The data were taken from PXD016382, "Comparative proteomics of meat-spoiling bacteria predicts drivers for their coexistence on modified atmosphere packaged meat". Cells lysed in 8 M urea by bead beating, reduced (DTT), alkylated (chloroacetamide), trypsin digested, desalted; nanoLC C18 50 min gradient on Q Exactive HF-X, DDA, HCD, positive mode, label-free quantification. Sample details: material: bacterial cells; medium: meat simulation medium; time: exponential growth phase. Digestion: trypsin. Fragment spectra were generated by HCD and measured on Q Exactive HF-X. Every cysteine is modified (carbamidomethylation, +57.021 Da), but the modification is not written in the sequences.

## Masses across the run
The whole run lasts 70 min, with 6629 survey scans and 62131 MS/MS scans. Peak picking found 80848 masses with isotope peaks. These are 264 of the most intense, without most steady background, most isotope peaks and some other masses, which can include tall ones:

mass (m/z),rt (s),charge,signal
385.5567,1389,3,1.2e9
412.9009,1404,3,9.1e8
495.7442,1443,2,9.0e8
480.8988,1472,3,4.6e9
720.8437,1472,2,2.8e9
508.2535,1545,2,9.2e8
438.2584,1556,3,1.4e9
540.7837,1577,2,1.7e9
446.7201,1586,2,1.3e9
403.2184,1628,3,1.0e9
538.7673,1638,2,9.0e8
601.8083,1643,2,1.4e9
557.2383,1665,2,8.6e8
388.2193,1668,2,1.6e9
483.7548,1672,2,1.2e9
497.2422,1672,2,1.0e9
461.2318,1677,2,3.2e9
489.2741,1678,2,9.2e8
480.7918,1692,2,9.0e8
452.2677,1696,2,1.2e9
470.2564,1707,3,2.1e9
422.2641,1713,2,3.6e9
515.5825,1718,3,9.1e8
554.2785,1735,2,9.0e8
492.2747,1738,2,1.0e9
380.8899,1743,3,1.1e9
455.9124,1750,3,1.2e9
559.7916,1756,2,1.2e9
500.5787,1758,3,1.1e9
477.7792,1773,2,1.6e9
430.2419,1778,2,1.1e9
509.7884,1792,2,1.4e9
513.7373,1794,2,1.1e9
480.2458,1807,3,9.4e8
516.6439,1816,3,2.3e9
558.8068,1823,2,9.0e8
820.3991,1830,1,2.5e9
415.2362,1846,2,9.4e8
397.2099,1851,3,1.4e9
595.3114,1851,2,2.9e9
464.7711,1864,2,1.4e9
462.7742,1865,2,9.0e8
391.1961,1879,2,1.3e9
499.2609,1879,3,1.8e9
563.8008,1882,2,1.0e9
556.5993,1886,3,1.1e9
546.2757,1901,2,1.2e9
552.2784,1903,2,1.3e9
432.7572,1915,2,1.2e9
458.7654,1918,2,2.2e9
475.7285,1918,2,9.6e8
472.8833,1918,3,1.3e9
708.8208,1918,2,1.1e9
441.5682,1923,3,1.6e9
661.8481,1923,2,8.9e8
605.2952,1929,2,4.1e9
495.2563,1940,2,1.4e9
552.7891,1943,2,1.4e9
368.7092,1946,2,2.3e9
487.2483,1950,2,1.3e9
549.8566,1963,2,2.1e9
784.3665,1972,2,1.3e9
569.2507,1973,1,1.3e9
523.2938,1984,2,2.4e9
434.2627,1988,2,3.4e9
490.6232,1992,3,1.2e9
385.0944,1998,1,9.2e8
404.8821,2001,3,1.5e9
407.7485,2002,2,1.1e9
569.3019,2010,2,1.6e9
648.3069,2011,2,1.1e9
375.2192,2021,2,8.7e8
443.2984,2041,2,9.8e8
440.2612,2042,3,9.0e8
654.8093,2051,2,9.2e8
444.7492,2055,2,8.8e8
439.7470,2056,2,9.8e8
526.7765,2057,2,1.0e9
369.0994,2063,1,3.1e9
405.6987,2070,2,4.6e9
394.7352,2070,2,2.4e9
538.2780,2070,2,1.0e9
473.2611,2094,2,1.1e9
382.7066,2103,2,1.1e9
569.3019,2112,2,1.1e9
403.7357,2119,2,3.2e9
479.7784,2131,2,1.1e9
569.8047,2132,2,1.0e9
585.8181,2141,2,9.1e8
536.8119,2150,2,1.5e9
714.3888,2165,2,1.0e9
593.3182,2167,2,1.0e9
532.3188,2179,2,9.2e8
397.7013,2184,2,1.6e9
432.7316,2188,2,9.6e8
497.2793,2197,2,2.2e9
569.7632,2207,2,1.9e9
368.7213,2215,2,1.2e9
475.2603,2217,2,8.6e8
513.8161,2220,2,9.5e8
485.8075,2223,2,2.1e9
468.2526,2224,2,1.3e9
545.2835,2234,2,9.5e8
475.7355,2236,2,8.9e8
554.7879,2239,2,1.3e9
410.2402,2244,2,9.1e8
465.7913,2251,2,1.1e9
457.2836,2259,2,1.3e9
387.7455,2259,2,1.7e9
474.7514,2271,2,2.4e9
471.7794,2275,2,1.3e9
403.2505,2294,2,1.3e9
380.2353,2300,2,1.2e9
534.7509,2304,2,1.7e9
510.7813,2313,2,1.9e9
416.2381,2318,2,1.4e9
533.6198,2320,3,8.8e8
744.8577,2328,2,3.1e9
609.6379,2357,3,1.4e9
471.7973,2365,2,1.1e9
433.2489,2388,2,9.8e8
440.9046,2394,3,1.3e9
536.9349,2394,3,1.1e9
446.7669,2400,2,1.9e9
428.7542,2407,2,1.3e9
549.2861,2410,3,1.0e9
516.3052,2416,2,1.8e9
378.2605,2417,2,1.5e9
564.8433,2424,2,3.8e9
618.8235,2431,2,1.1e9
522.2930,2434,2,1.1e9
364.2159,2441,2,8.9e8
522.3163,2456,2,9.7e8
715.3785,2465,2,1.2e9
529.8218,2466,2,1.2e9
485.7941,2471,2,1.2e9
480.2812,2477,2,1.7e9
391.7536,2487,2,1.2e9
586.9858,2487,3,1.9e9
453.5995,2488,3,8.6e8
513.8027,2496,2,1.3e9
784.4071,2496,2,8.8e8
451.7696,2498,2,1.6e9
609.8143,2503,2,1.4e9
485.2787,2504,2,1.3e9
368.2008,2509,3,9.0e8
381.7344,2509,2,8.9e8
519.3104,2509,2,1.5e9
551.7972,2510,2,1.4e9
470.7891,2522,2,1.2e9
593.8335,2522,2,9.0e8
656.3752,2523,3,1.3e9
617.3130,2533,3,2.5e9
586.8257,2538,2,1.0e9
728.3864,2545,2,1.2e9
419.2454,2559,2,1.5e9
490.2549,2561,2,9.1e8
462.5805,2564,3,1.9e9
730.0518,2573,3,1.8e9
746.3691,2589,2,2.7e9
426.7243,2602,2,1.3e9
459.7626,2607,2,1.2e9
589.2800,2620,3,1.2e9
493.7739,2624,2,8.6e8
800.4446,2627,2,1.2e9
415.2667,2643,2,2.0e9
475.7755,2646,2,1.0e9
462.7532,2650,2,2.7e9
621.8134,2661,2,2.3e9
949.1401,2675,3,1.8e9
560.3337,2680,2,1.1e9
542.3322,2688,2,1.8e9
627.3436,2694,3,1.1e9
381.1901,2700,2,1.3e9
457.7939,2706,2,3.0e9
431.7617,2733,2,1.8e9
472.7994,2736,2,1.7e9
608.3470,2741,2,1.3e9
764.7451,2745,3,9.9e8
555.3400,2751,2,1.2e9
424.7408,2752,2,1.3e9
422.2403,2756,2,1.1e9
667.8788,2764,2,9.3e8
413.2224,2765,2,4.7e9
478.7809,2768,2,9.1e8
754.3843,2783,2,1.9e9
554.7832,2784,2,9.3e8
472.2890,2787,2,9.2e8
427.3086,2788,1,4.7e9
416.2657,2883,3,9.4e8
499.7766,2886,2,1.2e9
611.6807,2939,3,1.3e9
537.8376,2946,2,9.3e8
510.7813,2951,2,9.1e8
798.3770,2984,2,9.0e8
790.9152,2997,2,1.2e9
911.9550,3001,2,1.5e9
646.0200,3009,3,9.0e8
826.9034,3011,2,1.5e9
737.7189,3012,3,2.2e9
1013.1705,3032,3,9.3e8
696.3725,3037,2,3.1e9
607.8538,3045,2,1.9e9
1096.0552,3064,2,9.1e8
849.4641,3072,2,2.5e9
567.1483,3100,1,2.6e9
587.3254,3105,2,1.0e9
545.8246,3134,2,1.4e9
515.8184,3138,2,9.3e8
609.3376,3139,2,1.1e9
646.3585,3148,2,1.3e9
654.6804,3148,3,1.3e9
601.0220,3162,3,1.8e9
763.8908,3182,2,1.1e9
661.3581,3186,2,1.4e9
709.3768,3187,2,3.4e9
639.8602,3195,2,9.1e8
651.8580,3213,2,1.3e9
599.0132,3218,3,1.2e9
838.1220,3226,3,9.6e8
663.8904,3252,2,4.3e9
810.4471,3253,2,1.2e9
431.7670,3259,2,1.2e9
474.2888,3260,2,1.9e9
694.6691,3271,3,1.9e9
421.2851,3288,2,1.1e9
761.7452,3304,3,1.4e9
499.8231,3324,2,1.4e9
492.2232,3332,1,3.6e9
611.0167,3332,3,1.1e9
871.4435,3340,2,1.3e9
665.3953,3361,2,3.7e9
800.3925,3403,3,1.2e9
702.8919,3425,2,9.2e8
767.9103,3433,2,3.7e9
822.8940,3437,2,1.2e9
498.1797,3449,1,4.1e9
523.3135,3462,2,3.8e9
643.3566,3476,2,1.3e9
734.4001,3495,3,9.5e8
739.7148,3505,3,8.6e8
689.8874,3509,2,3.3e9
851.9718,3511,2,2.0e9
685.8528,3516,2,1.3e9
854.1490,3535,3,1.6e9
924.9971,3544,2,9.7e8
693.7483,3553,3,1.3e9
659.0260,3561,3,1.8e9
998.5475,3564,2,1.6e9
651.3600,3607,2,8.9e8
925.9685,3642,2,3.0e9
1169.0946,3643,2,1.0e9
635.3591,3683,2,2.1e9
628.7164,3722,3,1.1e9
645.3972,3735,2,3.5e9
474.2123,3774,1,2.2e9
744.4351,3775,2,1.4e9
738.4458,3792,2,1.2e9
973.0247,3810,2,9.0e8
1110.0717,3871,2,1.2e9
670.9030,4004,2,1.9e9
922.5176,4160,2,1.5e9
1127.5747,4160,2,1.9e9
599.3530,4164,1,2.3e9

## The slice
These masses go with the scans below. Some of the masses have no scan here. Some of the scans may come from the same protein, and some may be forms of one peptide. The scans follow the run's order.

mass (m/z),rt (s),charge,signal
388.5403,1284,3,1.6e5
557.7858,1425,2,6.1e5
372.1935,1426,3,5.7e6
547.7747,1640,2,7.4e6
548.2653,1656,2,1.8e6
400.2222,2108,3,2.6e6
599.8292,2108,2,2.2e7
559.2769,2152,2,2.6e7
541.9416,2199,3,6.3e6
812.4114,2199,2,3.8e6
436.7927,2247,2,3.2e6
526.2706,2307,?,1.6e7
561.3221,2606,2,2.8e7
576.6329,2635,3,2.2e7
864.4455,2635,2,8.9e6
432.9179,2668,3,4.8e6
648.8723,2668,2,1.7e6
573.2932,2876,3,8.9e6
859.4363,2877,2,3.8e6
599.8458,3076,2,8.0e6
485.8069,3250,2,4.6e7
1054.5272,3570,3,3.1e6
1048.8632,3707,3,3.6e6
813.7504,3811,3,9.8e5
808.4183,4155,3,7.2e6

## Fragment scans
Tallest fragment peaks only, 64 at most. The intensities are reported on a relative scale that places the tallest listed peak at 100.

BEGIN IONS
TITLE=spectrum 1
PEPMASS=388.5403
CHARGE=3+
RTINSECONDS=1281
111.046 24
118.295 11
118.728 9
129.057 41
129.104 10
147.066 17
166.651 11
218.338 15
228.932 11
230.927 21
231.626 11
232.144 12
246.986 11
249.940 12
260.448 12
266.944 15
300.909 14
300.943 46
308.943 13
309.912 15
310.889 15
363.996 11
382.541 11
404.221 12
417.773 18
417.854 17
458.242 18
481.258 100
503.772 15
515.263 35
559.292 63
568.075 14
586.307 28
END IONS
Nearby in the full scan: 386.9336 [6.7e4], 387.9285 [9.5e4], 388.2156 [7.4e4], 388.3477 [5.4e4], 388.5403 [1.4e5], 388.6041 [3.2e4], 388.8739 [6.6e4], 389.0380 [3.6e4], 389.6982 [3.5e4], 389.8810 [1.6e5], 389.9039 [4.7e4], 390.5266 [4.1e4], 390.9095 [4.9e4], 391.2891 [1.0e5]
Likeliest peptide: unassigned

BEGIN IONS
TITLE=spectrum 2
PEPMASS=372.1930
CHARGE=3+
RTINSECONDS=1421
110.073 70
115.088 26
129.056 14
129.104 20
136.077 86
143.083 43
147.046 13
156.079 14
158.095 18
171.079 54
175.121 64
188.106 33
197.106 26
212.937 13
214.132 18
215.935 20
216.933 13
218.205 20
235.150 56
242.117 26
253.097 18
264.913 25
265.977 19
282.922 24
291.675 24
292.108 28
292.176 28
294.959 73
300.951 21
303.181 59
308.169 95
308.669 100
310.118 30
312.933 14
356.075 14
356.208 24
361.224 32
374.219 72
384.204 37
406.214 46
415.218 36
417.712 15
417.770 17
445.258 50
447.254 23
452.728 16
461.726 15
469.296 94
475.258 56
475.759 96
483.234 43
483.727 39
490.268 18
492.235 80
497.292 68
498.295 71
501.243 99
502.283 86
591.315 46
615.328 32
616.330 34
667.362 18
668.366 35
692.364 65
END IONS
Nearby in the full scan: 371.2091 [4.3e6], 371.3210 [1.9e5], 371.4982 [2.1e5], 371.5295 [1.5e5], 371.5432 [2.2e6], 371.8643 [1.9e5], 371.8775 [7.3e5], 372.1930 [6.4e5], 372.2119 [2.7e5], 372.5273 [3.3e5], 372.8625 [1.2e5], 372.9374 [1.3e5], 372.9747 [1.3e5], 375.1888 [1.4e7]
Likeliest peptide: LGDHTTESVR
ID confidence: confident
From: Beta-lactamase (bla, A0AAW9K0Q3)
Interpreted peaks: 110.07 (imm H) | 158.10 (y1-17) | 175.12 (y1) | 310.12 (int(GDH)) | 361.22 (y3) | 406.21 (y7-18(2+)) | 415.22 (y7(2+)) | 461.73 (b9-18(2+)) | 490.27 (y4) | 492.24 (y9-18(2+)) | 501.24 (y9(2+)) | 591.32 (y5) | 692.36 (y6)

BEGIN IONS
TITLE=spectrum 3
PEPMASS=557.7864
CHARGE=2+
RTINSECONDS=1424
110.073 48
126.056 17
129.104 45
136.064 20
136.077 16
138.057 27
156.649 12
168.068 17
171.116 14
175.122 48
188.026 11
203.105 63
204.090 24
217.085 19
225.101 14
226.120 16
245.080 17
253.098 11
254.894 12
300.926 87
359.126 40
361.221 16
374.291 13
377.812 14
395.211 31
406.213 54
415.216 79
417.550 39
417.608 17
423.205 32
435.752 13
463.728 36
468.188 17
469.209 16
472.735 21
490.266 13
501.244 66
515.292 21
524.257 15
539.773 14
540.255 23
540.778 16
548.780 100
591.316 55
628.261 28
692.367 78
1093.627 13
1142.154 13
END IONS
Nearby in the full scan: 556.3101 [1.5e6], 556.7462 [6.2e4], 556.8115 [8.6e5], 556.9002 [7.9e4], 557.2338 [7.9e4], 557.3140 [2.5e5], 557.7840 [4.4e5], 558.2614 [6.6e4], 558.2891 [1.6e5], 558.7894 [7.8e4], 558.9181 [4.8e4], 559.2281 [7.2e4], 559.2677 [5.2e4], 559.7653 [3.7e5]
Same neutral mass as scan 2, in a different charge state and at about the same time. The peaks in common include scan 2's y1, y3, y4, y5, y6, y7(2+) and y9(2+).
Likeliest peptide: LGDHTTESVR
ID confidence: confident
From: Beta-lactamase (bla, A0AAW9K0Q3)
Interpreted peaks: 110.07 (imm H) | 171.12 (b2) | 175.12 (y1) | 203.11 (int(TT)) | 217.09 (int(ES)) | 225.10 (int(DH-28)) | 253.10 (int(DH)) | 361.22 (y3) | 395.21 (a4) | 406.21 (y7-18(2+)) | 415.22 (y7(2+)) | 423.21 (b4) | 463.73 (y8-18(2+)) | 469.21 (int(HTTE)) | 472.74 (y8(2+)) | 490.27 (y4) | 501.24 (y9(2+)) | 524.26 (b5) | 548.78 (precursor-18(2+)) | 591.32 (y5) | 692.37 (y6)

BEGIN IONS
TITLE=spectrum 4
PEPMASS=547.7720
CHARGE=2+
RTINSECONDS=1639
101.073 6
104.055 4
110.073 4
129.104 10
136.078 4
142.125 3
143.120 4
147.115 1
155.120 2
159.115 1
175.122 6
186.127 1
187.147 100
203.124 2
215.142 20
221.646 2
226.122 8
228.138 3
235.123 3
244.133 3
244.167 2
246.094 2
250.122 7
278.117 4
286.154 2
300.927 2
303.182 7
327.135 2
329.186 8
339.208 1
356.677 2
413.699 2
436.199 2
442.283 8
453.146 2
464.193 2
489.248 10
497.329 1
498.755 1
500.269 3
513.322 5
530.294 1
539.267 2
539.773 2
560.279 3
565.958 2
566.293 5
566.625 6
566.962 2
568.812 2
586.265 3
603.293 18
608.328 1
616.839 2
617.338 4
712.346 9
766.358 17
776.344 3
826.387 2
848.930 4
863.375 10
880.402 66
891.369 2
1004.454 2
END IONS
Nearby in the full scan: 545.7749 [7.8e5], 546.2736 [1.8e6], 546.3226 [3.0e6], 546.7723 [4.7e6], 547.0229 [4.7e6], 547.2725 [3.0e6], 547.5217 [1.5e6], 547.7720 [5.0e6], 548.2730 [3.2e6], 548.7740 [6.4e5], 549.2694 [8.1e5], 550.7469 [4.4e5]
Likeliest peptide: TINYNGEQR
ID confidence: confident
From: Beta-lactamase (bla, A0AAW9K0Q3)
Interpreted peaks: 101.07 (imm Q) | 136.08 (imm Y) | 175.12 (y1) | 187.15 (a2) | 215.14 (b2) | 228.14 (int(IN)) | 250.12 (int(NY-28)) | 278.12 (int(NY)) | 286.15 (y2-17) | 303.18 (y2) | 329.19 (b3) | 489.25 (y4) | 586.27 (y5-17) | 603.29 (y5) | 766.36 (y6) | 863.38 (y7-17) | 880.40 (y7)

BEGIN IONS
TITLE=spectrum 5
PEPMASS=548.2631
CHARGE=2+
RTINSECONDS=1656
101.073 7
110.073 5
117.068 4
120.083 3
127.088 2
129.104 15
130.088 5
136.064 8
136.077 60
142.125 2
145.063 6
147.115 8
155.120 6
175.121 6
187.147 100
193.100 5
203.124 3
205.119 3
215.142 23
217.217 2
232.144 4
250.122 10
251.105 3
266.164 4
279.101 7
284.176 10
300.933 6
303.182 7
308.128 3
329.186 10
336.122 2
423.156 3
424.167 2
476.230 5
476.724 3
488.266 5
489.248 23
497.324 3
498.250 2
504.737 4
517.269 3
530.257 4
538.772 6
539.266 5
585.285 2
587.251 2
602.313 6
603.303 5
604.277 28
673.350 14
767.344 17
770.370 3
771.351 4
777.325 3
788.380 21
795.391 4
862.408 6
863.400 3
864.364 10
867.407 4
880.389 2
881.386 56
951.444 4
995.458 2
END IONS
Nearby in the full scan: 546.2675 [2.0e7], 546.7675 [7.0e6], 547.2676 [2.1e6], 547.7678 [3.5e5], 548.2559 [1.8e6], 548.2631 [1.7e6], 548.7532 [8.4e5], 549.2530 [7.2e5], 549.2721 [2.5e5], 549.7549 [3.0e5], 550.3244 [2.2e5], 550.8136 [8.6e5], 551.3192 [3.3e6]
Compared with scan 4, this peptide measures about 0.98 Da heavier. Recurring here: that scan's b2, b3, y1, y2 and y4. Moved by the same mass: scan 4's y5 to 604.28, y6 to 767.34, y7 to 881.39.
Likeliest peptide: TINYN(deam)GEQR
ID confidence: confident
From: Beta-lactamase (bla, A0AAW9K0Q3)
Interpreted peaks: 101.07 (imm Q) | 136.08 (imm Y) | 175.12 (y1) | 187.15 (a2) | 215.14 (b2) | 251.11 (int(YN(deam)-28)) | 279.10 (int(YN(deam))) | 303.18 (y2) | 329.19 (b3) | 336.12 (int(YN(deam)G)) | 489.25 (y4) | 587.25 (y5-17) | 604.28 (y5) | 767.34 (y6) | 864.36 (y7-17) | 881.39 (y7)

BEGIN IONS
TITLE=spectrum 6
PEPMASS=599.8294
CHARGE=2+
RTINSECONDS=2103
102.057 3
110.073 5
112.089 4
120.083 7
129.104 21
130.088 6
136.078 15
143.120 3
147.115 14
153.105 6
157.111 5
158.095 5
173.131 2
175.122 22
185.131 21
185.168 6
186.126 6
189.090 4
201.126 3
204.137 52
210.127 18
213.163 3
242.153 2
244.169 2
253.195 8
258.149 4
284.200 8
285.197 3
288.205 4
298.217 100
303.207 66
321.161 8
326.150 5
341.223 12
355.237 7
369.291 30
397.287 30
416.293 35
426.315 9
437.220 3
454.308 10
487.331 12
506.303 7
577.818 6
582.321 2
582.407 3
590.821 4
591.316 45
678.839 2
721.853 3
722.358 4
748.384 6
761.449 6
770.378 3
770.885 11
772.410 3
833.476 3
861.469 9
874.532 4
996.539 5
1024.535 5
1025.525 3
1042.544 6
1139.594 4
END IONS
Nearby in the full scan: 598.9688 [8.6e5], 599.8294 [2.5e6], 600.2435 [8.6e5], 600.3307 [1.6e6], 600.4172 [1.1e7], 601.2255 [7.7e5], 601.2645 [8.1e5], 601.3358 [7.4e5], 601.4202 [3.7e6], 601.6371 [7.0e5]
Likeliest peptide: RGNVYTGLYR
ID confidence: confident
From: tRNA (Adenosine(37)-N6)-threonylcarbamoyltransferase complex dimerization subunit type 1 TsaB (tsaB, A0AAW9K3N9)
Interpreted peaks: 112.09 (imm R-17) | 136.08 (imm Y) | 157.11 (y1-18) | 158.10 (y1-17) | 175.12 (y1) | 321.16 (y2-17) | 590.82 (precursor-18(2+)) | 591.32 (precursor-17(2+)) | 748.38 (b7) | 772.41 (y6) | 833.48 (a8) | 861.47 (b8) | 996.54 (a9) | 1024.54 (b9) | 1025.53 (y9-17) | 1042.54 (y9)

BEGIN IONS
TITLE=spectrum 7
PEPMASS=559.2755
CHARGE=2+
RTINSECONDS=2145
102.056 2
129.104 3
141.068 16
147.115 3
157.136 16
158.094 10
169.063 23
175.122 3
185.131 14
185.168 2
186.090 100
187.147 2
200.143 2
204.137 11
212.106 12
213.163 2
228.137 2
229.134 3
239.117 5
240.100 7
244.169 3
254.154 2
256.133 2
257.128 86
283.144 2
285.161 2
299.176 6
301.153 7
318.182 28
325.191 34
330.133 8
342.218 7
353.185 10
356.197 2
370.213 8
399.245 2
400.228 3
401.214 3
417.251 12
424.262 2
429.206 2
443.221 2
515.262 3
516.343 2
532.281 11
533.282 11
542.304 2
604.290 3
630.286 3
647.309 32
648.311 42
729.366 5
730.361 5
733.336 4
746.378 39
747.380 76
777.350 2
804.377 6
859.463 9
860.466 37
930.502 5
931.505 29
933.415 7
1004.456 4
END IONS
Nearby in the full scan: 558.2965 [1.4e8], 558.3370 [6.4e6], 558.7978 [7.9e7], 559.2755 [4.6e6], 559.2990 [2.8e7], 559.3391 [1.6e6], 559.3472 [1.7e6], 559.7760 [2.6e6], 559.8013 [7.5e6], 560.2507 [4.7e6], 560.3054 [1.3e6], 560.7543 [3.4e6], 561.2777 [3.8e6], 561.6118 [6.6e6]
Likeliest peptide: LAEAEENWR
ID confidence: fairly confident
From: tRNA (Adenosine(37)-N6)-threonylcarbamoyltransferase complex dimerization subunit type 1 TsaB (tsaB, A0AAW9K3N9)
Interpreted peaks: 102.06 (imm E) | 157.14 (a2) | 158.09 (y1-17) | 175.12 (y1) | 185.13 (b2) | 604.29 (y4) | 733.34 (y5) | 804.38 (y6) | 933.42 (y7) | 1004.46 (y8)
Apparently also in the isolation window: ANALVDDVNGK/2 at m/z 558.30, with 147.12 (y1) | 186.09 (b2) | 204.14 (y2) | 257.13 (b3) | 318.18 (y3) | 370.21 (b4) | 417.25 (y4) | 532.28 (y5) | 647.31 (y6) | 746.38 (y7) | 859.46 (y8) | 930.50 (y9)

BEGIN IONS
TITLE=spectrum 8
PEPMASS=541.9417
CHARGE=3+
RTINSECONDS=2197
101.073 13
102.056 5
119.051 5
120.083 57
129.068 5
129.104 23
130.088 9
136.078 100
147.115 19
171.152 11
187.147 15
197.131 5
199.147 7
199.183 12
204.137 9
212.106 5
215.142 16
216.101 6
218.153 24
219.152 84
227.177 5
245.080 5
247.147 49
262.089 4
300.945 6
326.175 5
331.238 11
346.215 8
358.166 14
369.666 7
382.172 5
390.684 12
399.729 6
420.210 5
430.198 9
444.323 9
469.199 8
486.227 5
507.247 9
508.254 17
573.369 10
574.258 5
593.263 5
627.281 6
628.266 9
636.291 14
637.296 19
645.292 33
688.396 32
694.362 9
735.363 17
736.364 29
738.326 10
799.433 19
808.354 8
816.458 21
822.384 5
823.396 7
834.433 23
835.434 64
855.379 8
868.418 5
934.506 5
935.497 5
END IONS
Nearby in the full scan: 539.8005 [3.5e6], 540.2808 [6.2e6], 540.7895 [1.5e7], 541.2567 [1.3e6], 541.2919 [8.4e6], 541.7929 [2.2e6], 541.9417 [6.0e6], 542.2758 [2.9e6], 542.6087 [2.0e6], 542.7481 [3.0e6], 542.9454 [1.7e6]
Likeliest peptide: TNKDDAYQDELIAK
ID confidence: confident
From: Beta-lactamase (bla, A0AAW9K0Q3)
Interpreted peaks: 101.07 (imm Q) | 102.06 (imm E) | 129.10 (y1-18) | 130.09 (y1-17) | 136.08 (imm Y) | 147.12 (y1) | 216.10 (b2) | 218.15 (y2) | 331.24 (y3) | 358.17 (int(DEL)) | 399.73 (y7-18(2+)) | 430.20 (int(KDDA)) | 444.32 (y4) | 486.23 (int(QDEL)) | 573.37 (y5) | 574.26 (b5) | 627.28 (b6-18) | 628.27 (b6-17) | 645.29 (b6) | 688.40 (y6) | 799.43 (y7-17) | 808.35 (b7) | 816.46 (y7)

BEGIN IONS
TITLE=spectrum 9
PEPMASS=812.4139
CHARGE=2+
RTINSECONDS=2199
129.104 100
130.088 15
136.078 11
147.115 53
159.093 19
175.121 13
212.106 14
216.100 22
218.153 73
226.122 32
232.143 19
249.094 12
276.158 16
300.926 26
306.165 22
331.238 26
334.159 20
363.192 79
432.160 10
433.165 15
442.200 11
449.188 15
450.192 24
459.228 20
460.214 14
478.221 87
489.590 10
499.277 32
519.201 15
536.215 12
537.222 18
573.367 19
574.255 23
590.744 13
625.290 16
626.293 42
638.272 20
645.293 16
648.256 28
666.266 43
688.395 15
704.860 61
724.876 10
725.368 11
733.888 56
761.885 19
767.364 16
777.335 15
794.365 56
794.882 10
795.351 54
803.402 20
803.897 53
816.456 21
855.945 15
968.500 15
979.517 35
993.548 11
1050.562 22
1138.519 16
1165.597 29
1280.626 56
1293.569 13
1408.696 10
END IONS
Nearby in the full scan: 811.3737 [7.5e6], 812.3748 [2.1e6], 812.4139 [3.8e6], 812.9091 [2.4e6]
The same neutral mass as scan 8, in a different charge state and at about the same time. Shared peaks include scan 8's b5, b6, y1, y2, y3, y5, y6 and y7.
Likeliest peptide: TNKDDAYQDELIAK
ID confidence: fairly confident
From: Beta-lactamase (bla, A0AAW9K0Q3)
Interpreted peaks: 129.10 (y1-18) | 130.09 (y1-17) | 136.08 (imm Y) | 147.12 (y1) | 216.10 (b2) | 218.15 (y2) | 331.24 (y3) | 442.20 (b4-17) | 459.23 (b4) | 573.37 (y5) | 574.26 (b5) | 590.74 (b10(2+)) | 645.29 (b6) | 688.40 (y6) | 704.86 (y12(2+)) | 761.89 (y13(2+)) | 803.40 (precursor-18(2+)) | 803.90 (precursor-17(2+)) | 816.46 (y7) | 979.52 (y8) | 1050.56 (y9) | 1165.60 (y10) | 1280.63 (y11) | 1293.57 (b11) | 1408.70 (y12)

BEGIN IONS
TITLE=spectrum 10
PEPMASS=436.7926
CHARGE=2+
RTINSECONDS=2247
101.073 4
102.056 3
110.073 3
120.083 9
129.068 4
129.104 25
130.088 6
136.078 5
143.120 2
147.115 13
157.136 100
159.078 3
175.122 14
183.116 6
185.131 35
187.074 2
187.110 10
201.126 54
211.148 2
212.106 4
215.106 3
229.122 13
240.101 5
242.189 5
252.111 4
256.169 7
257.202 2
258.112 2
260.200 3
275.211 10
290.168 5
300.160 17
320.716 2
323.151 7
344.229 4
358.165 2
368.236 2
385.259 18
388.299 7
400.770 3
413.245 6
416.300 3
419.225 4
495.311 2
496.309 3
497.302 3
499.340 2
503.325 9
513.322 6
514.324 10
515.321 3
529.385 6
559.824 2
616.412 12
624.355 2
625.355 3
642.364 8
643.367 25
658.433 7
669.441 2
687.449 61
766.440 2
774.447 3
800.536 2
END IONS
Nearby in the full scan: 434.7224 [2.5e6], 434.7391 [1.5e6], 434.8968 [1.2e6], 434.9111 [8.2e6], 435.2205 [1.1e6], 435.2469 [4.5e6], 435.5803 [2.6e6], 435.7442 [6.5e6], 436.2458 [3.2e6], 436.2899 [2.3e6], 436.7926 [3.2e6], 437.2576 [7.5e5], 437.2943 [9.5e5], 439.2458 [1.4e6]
Likeliest peptide: AIALDLKK with an M+1 precursor
ID confidence: confident
From: Beta-lactamase (bla, A0AAW9K0Q3)
Interpreted peaks: 129.10 (y1-18) | 130.09 (y1-17) | 147.12 (y1) | 157.14 (a2) | 185.13 (b2) | 201.13 (int(LD-28)) | 229.12 (int(LD)) | 242.19 (int(LK)) | 256.17 (b3) | 257.20 (y2-18) | 275.21 (y2) | 300.16 (int(ALD)) | 344.23 (y6(2+)) | 388.30 (y3) | 400.77 (y7(2+)) | 413.25 (int(IALD)) | 503.33 (y4) | 616.41 (y5) | 669.44 (y6-18) | 687.45 (y6) | 800.54 (y7)

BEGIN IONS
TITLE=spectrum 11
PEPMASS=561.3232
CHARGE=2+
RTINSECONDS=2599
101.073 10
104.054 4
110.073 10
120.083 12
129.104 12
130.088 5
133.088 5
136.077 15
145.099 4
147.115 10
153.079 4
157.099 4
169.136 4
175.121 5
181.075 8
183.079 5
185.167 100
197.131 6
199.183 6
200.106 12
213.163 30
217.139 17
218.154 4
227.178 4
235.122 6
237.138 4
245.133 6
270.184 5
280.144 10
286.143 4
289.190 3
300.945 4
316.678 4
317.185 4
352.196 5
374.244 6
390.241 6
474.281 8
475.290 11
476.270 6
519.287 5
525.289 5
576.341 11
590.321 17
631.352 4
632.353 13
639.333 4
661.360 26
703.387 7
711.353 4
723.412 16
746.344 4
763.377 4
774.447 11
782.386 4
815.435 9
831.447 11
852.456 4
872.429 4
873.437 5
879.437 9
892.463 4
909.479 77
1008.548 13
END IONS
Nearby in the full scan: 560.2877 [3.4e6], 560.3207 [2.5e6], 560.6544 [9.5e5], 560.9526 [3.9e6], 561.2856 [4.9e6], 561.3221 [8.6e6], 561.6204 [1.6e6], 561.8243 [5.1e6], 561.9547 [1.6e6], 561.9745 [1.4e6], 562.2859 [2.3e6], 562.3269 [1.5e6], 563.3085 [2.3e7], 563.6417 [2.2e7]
Likeliest peptide: IVGEFTTNIK
ID confidence: confident
From: tRNA (Adenosine(37)-N6)-threonylcarbamoyltransferase complex dimerization subunit type 1 TsaB (tsaB, A0AAW9K3N9)
Interpreted peaks: 120.08 (imm F) | 129.10 (y1-18) | 130.09 (y1-17) | 147.12 (y1) | 157.10 (int(VG)) | 185.17 (a2) | 213.16 (b2) | 270.18 (b3) | 286.14 (int(VGE)) | 374.24 (y3) | 475.29 (y4) | 576.34 (y5) | 723.41 (y6) | 852.46 (y7) | 909.48 (y8) | 1008.55 (y9)

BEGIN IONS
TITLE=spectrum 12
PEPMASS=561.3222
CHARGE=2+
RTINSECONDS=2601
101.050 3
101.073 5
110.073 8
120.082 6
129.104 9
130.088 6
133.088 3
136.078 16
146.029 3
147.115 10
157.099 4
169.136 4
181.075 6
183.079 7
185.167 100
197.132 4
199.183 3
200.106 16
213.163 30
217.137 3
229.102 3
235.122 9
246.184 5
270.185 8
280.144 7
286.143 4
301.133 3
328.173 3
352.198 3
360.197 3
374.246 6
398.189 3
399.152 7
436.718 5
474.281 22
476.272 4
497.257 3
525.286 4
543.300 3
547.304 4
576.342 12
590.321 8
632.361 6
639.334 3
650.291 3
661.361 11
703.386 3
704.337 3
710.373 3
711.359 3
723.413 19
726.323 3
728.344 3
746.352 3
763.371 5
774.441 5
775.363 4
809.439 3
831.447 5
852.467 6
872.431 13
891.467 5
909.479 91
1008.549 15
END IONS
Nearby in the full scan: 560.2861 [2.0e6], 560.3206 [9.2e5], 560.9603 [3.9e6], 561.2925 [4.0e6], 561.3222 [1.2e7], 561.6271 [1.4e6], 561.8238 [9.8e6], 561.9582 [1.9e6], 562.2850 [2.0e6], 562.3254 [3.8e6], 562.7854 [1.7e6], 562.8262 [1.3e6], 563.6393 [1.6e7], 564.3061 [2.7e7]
The same precursor as scan 11 and at about the same time. The peaks in common include that scan's b2, b3, y1, y3, y5, y6, y8 and y9.
Likeliest peptide: IVGEFTTNIK
ID confidence: confident
From: tRNA (Adenosine(37)-N6)-threonylcarbamoyltransferase complex dimerization subunit type 1 TsaB (tsaB, A0AAW9K3N9)
Interpreted peaks: 120.08 (imm F) | 129.10 (y1-18) | 130.09 (y1-17) | 147.12 (y1) | 157.10 (int(VG)) | 185.17 (a2) | 213.16 (b2) | 270.19 (b3) | 286.14 (int(VGE)) | 374.25 (y3) | 576.34 (y5) | 723.41 (y6) | 891.47 (y8-18) | 909.48 (y8) | 1008.55 (y9)
Apparently also in the isolation window: AQLPHYVPADDPMVK/3 at m/z 560.96, with 200.11 (b2) | 246.18 (y2) | 474.28 (y4) | 547.30 (b5) | 704.34 (y6) | 710.37 (b6) | 809.44 (b7) | 872.43 (y8)

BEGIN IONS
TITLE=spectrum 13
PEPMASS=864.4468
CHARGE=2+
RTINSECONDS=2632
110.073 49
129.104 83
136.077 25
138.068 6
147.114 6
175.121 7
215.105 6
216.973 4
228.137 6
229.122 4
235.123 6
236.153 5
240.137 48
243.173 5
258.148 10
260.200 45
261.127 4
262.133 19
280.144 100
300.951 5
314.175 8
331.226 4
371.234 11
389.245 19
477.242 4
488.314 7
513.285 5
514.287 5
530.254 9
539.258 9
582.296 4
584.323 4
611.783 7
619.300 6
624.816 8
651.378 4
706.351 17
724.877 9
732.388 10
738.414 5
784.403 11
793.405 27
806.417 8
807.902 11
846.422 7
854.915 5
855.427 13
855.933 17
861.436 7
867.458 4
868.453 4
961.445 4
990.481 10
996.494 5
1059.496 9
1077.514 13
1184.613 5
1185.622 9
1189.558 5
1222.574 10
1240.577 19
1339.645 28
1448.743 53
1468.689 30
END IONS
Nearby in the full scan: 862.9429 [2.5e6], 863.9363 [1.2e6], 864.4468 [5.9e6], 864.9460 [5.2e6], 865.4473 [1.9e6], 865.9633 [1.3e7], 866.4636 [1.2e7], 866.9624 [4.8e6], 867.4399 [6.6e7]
Likeliest peptide: AAHPNQLEESYVEKI
ID confidence: confident
From: tRNA (Adenosine(37)-N6)-threonylcarbamoyltransferase complex dimerization subunit type 1 TsaB (tsaB, A0AAW9K3N9)
Interpreted peaks: 110.07 (imm H) | 136.08 (imm Y) | 229.12 (int(VE)) | 235.12 (int(HP)) | 240.14 (int(EK-18)) | 243.17 (y2-17) | 258.15 (int(EK)) | 260.20 (y2) | 262.13 (b3-18) | 280.14 (b3) | 371.23 (y3-18) | 389.25 (y3) | 488.31 (y4) | 530.25 (b10-18(2+)) | 539.26 (b10(2+)) | 582.30 (int(PNQLE)) | 611.78 (b11-18(2+)) | 619.30 (b6) | 651.38 (y5) | 724.88 (y12(2+)) | 732.39 (b7) | 738.41 (y6) | 784.40 (y13-18(2+)) | 793.41 (y13(2+)) | 855.93 (precursor-17(2+)) | 861.44 (b8) | 867.46 (y7) | 990.48 (b9) | 996.49 (y8) | 1059.50 (b10-18) | 1077.51 (b10) | 1222.57 (b11-18) | 1240.58 (b11) | 1339.65 (b12) | 1448.74 (y12) | 1468.69 (b13)

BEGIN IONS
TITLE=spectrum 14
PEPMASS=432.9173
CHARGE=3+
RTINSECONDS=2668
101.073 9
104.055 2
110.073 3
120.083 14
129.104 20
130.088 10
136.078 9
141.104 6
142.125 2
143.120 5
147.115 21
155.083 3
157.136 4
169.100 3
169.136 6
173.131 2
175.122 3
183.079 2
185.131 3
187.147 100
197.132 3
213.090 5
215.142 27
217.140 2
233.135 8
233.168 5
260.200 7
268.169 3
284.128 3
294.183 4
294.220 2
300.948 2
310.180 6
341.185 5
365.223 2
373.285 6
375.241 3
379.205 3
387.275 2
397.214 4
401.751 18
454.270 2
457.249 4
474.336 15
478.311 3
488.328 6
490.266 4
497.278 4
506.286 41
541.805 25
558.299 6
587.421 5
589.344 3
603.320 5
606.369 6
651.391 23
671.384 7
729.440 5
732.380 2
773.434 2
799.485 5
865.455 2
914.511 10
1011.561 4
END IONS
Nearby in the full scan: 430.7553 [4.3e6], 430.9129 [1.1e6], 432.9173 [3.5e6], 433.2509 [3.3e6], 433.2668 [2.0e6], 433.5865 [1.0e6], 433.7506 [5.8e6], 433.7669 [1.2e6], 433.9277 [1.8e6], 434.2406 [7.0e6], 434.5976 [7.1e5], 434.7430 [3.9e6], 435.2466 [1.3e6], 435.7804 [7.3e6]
Likeliest peptide: TLAPDKLTFYK
ID confidence: confident
From: Beta-lactamase (bla, A0AAW9K0Q3)
Interpreted peaks: 120.08 (imm F) | 129.10 (y1-18) | 130.09 (y1-17) | 136.08 (imm Y) | 141.10 (int(AP-28)) | 147.12 (y1) | 157.14 (int(LA-28)) | 169.10 (int(AP)) | 185.13 (int(LA)) | 187.15 (a2) | 197.13 (b2-18) | 213.09 (int(PD)) | 215.14 (b2) | 268.17 (b3-18) | 284.13 (int(APD)) | 310.18 (y2) | 341.19 (int(PDK)) | 365.22 (b4-18) | 397.21 (int(LAPD)) | 454.27 (int(PDKL)) | 457.25 (y3) | 497.28 (y8-18(2+)) | 506.29 (y8(2+)) | 541.81 (y9(2+)) | 558.30 (y4) | 589.34 (y10-18(2+)) | 671.38 (y5) | 799.49 (y6) | 914.51 (y7) | 1011.56 (y8)

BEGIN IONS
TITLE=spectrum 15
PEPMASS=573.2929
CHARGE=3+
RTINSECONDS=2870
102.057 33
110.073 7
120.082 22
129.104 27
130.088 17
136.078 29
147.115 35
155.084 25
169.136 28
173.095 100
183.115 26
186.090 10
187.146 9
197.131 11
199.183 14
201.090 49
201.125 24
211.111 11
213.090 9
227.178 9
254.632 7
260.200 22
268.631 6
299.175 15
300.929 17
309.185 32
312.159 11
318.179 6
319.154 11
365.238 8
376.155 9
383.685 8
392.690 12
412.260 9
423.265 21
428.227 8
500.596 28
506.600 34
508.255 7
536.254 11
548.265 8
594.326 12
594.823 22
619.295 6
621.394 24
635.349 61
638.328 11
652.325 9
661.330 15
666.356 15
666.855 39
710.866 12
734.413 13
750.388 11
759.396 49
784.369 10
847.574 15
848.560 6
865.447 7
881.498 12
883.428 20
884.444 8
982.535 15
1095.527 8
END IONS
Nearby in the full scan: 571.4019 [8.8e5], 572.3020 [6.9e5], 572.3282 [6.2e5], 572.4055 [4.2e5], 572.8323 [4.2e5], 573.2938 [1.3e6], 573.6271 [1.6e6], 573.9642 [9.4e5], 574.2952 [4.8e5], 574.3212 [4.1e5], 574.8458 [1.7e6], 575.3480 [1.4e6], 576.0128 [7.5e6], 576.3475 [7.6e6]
Likeliest peptide: AEPVDSHTFVPDYLK
ID confidence: confident
From: tRNA (Adenosine(37)-N6)-threonylcarbamoyltransferase complex dimerization subunit type 1 TsaB (tsaB, A0AAW9K3N9)
Interpreted peaks: 102.06 (imm E) | 110.07 (imm H) | 120.08 (imm F) | 129.10 (y1-18) | 130.09 (y1-17) | 136.08 (imm Y) | 147.12 (y1) | 169.14 (int(PV-28)) | 173.10 (a2) | 197.13 (int(PV)) | 201.09 (b2) | 213.09 (int(PD)) | 260.20 (y2) | 312.16 (int(PVD)) | 318.18 (y5(2+)) | 376.16 (int(PDY)) | 423.27 (y3) | 506.60 (y13(3+)) | 536.25 (int(PVDSH)) | 635.35 (y5) | 652.33 (y11-18(2+)) | 661.33 (y11(2+)) | 710.87 (y12(2+)) | 734.41 (y6) | 750.39 (y13-18(2+)) | 759.40 (y13(2+)) | 982.54 (y8)

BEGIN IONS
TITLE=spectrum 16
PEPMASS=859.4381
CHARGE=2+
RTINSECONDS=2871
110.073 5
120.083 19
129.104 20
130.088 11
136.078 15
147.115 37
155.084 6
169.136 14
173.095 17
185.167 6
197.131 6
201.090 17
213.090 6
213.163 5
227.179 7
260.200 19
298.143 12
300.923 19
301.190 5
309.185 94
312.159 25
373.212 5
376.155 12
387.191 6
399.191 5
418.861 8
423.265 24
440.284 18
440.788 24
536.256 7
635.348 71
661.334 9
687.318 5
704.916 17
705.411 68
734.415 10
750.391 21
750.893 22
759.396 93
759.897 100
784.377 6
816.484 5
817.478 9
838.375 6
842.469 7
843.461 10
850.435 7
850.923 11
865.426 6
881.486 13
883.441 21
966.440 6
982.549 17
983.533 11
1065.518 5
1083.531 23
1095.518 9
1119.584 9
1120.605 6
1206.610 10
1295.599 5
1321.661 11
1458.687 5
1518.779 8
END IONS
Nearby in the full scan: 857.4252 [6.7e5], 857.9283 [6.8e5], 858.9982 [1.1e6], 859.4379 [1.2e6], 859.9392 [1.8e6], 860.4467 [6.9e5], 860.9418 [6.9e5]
The same neutral mass as scan 15, at another charge and at about the same time. The peaks in common include that scan's y1, y2, y3, y5, y6, y8, y11(2+) and y13(2+).
Likeliest peptide: AEPVDSHTFVPDYLK
ID confidence: confident
From: tRNA (Adenosine(37)-N6)-threonylcarbamoyltransferase complex dimerization subunit type 1 TsaB (tsaB, A0AAW9K3N9)
Interpreted peaks: 110.07 (imm H) | 120.08 (imm F) | 129.10 (y1-18) | 130.09 (y1-17) | 136.08 (imm Y) | 147.12 (y1) | 169.14 (int(PV-28)) | 173.10 (a2) | 197.13 (int(PV)) | 201.09 (b2) | 213.09 (int(PD)) | 260.20 (y2) | 298.14 (b3) | 312.16 (int(PVD)) | 376.16 (int(PDY)) | 399.19 (int(PVDS)) | 423.27 (y3) | 536.26 (int(PVDSH)) | 635.35 (y5) | 661.33 (y11(2+)) | 734.42 (y6) | 750.39 (y13-18(2+)) | 750.89 (y13-18(2+) M+1) | 759.40 (y13(2+)) | 759.90 (y13(2+) M+1) | 850.44 (precursor-18(2+)) | 850.92 (precursor-17(2+)) | 881.49 (y7) | 966.44 (b9-18) | 982.55 (y8) | 1065.52 (b10-18) | 1083.53 (b10) | 1119.58 (y9) | 1295.60 (b12) | 1321.66 (y11) | 1458.69 (b13)

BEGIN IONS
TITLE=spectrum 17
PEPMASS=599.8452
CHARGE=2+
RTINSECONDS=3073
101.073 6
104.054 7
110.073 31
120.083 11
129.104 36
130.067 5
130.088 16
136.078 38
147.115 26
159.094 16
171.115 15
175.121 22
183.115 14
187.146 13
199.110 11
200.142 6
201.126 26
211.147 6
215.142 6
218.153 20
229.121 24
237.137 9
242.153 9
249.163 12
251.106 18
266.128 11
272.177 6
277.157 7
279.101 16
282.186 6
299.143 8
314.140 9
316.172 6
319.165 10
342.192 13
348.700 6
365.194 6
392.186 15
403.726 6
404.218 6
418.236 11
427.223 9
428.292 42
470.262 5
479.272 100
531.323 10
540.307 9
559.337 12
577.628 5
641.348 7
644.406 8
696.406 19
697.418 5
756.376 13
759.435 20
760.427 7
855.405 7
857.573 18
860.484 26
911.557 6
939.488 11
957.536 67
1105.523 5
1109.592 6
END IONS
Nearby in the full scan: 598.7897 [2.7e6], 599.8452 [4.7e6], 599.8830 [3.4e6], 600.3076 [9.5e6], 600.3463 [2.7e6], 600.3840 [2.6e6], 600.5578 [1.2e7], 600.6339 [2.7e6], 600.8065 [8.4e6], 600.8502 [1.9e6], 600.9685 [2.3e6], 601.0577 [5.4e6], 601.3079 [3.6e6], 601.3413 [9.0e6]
Likeliest peptide: AGIPTDILVGDK
ID confidence: confident
From: Beta-lactamase (bla, A0AAW9K0Q3)
Interpreted peaks: 101.07 (a2) | 129.10 (y1-18) | 130.09 (y1-17) | 147.12 (y1) | 242.15 (b3) | 314.14 (int(PTD)) | 319.17 (y3) | 418.24 (y4) | 427.22 (int(IPTD)) | 479.27 (y9(2+)) | 531.32 (y5) | 540.31 (int(PTDIL)) | 644.41 (y6) | 759.44 (y7) | 860.48 (y8) | 957.54 (y9)
Apparently also in the isolation window: IDYIVHQMAM(ox)AGLDQHMPLAK/4 at m/z 600.31, with 218.15 (y2) | 229.12 (b2) | 392.19 (b3) | 428.29 (y4) | 559.34 (y5) | 939.49 (y8) | 1109.59 (y10)

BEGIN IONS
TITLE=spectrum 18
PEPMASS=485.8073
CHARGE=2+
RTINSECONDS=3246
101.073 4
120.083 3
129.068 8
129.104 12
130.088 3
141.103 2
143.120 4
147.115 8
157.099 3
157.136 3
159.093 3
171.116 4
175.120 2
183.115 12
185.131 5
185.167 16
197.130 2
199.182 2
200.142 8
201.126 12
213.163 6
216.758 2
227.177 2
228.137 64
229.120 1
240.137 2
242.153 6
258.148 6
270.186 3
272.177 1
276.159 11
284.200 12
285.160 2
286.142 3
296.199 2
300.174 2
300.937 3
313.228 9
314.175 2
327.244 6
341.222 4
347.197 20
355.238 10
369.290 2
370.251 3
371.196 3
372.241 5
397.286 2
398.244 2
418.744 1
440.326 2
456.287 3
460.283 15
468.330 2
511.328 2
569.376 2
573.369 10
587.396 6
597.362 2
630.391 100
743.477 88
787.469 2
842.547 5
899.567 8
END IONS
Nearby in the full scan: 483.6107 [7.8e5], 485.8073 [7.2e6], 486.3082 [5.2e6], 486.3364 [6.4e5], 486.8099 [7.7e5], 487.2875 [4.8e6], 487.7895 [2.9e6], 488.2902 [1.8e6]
Likeliest peptide: AGVLGLLAEK
ID confidence: confident
From: tRNA (Adenosine(37)-N6)-threonylcarbamoyltransferase complex dimerization subunit type 1 TsaB (tsaB, A0AAW9K3N9)
Interpreted peaks: 101.07 (a2) | 129.07 (b2) | 129.10 (y1-18) | 130.09 (y1-17) | 143.12 (int(LG-28)) | 147.12 (y1) | 157.10 (int(GV)) | 157.14 (int(LA-28)) | 171.12 (int(LG)) | 185.13 (int(LA)) | 185.17 (int(VL-28)) | 199.18 (int(LL-28)) | 200.14 (a3) | 213.16 (int(VL)) | 227.18 (int(LL)) | 228.14 (b3) | 258.15 (y2-18) | 270.19 (int(GVL)) | 276.16 (y2) | 284.20 (int(LGL)) | 313.23 (a4) | 314.18 (int(LAE)) | 341.22 (b4) | 347.20 (y3) | 355.24 (int(GLLA)) | 370.25 (a5) | 372.24 (y7(2+)) | 397.29 (int(LGLL)) | 398.24 (b5) | 460.28 (y4) | 511.33 (b6) | 573.37 (y5) | 630.39 (y6) | 743.48 (y7) | 842.55 (y8) | 899.57 (y9)

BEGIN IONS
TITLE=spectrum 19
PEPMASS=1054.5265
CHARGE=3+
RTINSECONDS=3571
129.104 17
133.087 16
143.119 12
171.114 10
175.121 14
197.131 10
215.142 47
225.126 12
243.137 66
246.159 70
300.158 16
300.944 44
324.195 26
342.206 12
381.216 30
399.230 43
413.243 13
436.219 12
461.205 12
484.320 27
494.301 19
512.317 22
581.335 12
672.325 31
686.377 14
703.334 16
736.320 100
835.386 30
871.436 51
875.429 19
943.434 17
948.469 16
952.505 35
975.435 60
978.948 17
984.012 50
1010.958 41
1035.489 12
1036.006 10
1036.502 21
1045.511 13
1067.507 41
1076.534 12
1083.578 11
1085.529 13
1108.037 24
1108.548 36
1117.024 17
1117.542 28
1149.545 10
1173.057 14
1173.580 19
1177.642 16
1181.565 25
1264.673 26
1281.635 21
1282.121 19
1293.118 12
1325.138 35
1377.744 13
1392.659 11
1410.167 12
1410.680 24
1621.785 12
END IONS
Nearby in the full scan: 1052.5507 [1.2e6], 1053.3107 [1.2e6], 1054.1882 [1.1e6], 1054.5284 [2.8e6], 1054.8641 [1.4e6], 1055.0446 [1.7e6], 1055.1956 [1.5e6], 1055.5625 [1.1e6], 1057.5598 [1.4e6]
Likeliest peptide: ELVGISSLEVLAGNCQGANHYIVPM(ox)MDAR with an M+1 precursor
ID confidence: tentative
Other contenders: ELVGISSLEVLAGNCQGANHYIVPMM(ox)DAR with an M+1 precursor - tentative
The doubt is over which residue is modified.
From: tRNA (Adenosine(37)-N6)-threonylcarbamoyltransferase complex dimerization subunit type 1 TsaB (tsaB, A0AAW9K3N9)
Interpreted peaks for the first candidate: 143.12 (int(GI-28)) | 171.11 (int(GI)) | 175.12 (y1) | 197.13 (int(VP)) | 215.14 (a2) | 225.13 (b2-18) | 243.14 (b2) | 246.16 (y2) | 324.20 (b3-18) | 342.21 (b3) | 381.22 (b4-18) | 399.23 (b4) | 413.24 (int(EVLA)) | 484.32 (a5) | 494.30 (b5-18) | 512.32 (b5) | 581.34 (b6-18) | 672.33 (y6-64) | 686.38 (b7) | 736.32 (y6) | 835.39 (y7) | 943.43 (y17-64(2+)) | 948.47 (y8) | 975.44 (y17(2+)) | 978.95 (y18-64(2+)) | 1010.96 (y18(2+)) | 1067.51 (y19(2+)) | 1108.04 (y20-18(2+)) | 1108.55 (y20-18(2+) M+1) | 1117.02 (y20(2+)) | 1173.06 (y21-17(2+)) | 1181.57 (y21(2+)) | 1281.64 (y23(2+)) | 1325.14 (y24(2+)) | 1410.17 (y26(2+)) | 1410.68 (y26(2+) M+1)

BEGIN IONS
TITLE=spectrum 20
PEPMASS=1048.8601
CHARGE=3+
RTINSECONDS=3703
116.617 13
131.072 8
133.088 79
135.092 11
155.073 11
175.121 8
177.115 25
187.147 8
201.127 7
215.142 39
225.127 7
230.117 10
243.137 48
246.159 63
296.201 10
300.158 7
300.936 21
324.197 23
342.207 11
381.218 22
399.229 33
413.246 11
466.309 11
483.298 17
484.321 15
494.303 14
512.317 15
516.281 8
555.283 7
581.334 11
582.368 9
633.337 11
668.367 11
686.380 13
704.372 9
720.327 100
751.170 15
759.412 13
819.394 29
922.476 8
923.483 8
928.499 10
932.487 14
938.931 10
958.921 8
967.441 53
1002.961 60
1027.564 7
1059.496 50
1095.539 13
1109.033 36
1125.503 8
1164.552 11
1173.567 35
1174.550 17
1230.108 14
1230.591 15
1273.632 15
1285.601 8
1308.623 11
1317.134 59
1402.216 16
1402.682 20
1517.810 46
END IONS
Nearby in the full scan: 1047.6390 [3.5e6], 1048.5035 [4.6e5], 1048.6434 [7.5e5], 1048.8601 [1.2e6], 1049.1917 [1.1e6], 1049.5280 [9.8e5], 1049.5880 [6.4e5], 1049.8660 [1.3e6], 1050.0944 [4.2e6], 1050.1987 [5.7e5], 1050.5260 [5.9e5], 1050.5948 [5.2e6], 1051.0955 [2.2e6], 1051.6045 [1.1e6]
Likeliest peptide: ELVGISSLEVLAGNCQGANHYIVPMMDAR
ID confidence: confident
From: tRNA (Adenosine(37)-N6)-threonylcarbamoyltransferase complex dimerization subunit type 1 TsaB (tsaB, A0AAW9K3N9)
Interpreted peaks: 175.12 (y1) | 201.13 (int(IS)) | 215.14 (a2) | 225.13 (b2-18) | 243.14 (b2) | 246.16 (y2) | 324.20 (b3-18) | 342.21 (b3) | 381.22 (b4-18) | 399.23 (b4) | 413.25 (int(EVLA)) | 484.32 (a5) | 494.30 (b5-18) | 512.32 (b5) | 581.33 (b6-18) | 668.37 (b7-18) | 686.38 (b7) | 720.33 (y6) | 819.39 (y7) | 928.50 (b9) | 932.49 (y8) | 938.93 (y16(2+)) | 958.92 (y17-17(2+)) | 967.44 (y17(2+)) | 1002.96 (y18(2+)) | 1059.50 (y19(2+)) | 1095.54 (y9) | 1109.03 (y20(2+)) | 1164.55 (y21-18(2+)) | 1173.57 (y21(2+)) | 1230.11 (y22(2+)) | 1273.63 (y23(2+)) | 1308.62 (y24-17(2+)) | 1317.13 (y24(2+))

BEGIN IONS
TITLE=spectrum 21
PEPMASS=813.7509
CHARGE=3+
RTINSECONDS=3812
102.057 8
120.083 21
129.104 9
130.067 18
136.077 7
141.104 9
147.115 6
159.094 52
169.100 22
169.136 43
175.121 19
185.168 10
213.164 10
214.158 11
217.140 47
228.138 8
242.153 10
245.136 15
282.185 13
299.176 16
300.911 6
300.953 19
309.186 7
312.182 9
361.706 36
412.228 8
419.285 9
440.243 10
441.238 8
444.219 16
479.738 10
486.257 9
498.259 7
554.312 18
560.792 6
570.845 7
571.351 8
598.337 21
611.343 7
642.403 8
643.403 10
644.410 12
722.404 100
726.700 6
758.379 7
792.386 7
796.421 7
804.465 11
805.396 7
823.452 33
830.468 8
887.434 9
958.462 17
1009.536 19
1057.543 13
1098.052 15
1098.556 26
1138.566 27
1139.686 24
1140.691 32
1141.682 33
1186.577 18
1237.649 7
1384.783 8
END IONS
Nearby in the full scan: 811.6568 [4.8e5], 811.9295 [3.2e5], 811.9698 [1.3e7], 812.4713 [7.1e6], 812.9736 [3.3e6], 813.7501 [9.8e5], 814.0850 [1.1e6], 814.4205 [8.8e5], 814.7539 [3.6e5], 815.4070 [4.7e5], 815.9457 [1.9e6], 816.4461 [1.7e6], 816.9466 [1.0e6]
Likeliest peptide: LMPAITDLM(ox)EAVEWTPAELHR
ID confidence: fairly confident
From: tRNA (Adenosine(37)-N6)-threonylcarbamoyltransferase complex dimerization subunit type 1 TsaB (tsaB, A0AAW9K3N9)
Interpreted peaks: 102.06 (imm E) | 159.09 (imm W) | 175.12 (y1) | 217.14 (a2) | 245.14 (b2) | 282.19 (int(PAI)) | 312.18 (y2) | 361.71 (y6(2+)) | 412.23 (y7(2+)) | 498.26 (int(PAITD)) | 554.31 (y4) | 560.79 (y9-18(2+)) | 722.40 (y6) | 823.45 (y7) | 1009.54 (y8) | 1098.05 (y19(2+)) | 1098.56 (y19(2+) M+1) | 1138.57 (y9) | 1237.65 (y10)

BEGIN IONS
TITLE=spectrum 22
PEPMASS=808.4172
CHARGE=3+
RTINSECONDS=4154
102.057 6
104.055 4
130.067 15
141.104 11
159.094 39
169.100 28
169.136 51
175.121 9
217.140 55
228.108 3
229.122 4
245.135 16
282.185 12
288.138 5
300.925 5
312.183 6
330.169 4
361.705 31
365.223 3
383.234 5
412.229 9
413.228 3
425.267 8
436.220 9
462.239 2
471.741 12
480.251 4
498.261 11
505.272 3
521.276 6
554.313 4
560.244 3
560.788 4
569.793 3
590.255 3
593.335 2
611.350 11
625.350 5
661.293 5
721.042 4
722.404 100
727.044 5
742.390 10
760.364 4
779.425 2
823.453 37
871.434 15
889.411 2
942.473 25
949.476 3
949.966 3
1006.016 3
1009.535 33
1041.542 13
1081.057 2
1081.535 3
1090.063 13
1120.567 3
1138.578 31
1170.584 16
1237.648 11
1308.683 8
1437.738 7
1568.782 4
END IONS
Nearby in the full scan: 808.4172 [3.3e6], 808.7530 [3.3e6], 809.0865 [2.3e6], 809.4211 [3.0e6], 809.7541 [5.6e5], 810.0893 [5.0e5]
Relative to scan 21, this peptide measures about 16.00 Da lighter. Recurring here: that scan's y4, y6, y6(2+), y7, y7(2+), y8, y9 and y10. Shifted by that mass, divided by the ion's charge: scan 21's y19(2+) to 1090.06.
Likeliest peptide: LMPAITDLMEAVEWTPAELHR
ID confidence: confident
From: tRNA (Adenosine(37)-N6)-threonylcarbamoyltransferase complex dimerization subunit type 1 TsaB (tsaB, A0AAW9K3N9)
Interpreted peaks: 102.06 (imm E) | 104.06 (imm M) | 141.10 (int(PA-28)) | 159.09 (imm W) | 169.10 (int(PA)) | 175.12 (y1) | 217.14 (a2) | 229.12 (int(DL)) | 245.14 (b2) | 282.19 (int(PAI)) | 288.14 (int(WT)) | 312.18 (y2) | 330.17 (int(ITD)) | 361.71 (y6(2+)) | 383.23 (int(PAIT)) | 412.23 (y7(2+)) | 413.23 (b4) | 425.27 (y3) | 498.26 (int(PAITD)) | 505.27 (y8(2+)) | 554.31 (y4) | 560.79 (y9-18(2+)) | 569.79 (y9(2+)) | 611.35 (int(PAITDL)) | 625.35 (y5) | 722.40 (y6) | 727.04 (y19(3+)) | 742.39 (b7) | 823.45 (y7) | 949.48 (y16(2+)) | 1006.02 (y17(2+)) | 1009.54 (y8) | 1041.54 (y18(2+)) | 1081.06 (y19-18(2+)) | 1090.06 (y19(2+)) | 1120.57 (y9-18) | 1138.58 (y9) | 1237.65 (y10) | 1308.68 (y11) | 1437.74 (y12) | 1568.78 (y13)

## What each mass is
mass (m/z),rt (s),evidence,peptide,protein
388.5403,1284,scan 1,no label,-
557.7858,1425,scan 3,LGDHTTESVR,bla
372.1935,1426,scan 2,LGDHTTESVR,bla
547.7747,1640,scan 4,TINYNGEQR,bla
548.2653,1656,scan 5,TINYN(deam)GEQR,bla
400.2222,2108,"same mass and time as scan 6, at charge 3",RGNVYTGLYR,tsaB
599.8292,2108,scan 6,RGNVYTGLYR,tsaB
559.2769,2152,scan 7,LAEAEENWR,tsaB
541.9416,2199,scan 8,TNKDDAYQDELIAK,bla
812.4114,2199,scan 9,TNKDDAYQDELIAK,bla
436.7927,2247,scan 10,AIALDLKK with an M+1 precursor,bla
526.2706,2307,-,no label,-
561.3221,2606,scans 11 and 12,IVGEFTTNIK,tsaB
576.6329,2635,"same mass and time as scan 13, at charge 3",AAHPNQLEESYVEKI,tsaB
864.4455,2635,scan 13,AAHPNQLEESYVEKI,tsaB
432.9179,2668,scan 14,TLAPDKLTFYK,bla
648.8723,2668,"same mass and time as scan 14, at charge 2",TLAPDKLTFYK,bla
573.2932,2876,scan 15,AEPVDSHTFVPDYLK,tsaB
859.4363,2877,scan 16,AEPVDSHTFVPDYLK,tsaB
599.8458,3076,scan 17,AGIPTDILVGDK,bla
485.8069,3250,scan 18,AGVLGLLAEK,tsaB
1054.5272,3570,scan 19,ELVGISSLEVLAGNCQGANHYIVPM(ox)MDAR with an M+1 precursor (site uncertain),tsaB
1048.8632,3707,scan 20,ELVGISSLEVLAGNCQGANHYIVPMMDAR,tsaB
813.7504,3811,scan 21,LMPAITDLM(ox)EAVEWTPAELHR,tsaB
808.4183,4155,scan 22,LMPAITDLMEAVEWTPAELHR,tsaB

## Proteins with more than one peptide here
- Scans 2, 3, 4, 5, 8, 9, 10, 14 and 17: 6 peptides of Beta-lactamase (bla, A0AAW9K0Q3). These scans cover residues 68-76, 164-173, 194-201, 207-217, 232-243 and 275-288 of its 299 residues.
- Scans 6, 7, 11, 12, 13, 15, 16, 18, 19, 20, 21 and 22: 8 peptides of tRNA (Adenosine(37)-N6)-threonylcarbamoyltransferase complex dimerization subunit type 1 TsaB (tsaB, A0AAW9K3N9). These scans cover residues 23-32, 39-59, 89-127 and 194-242 of its 242 residues.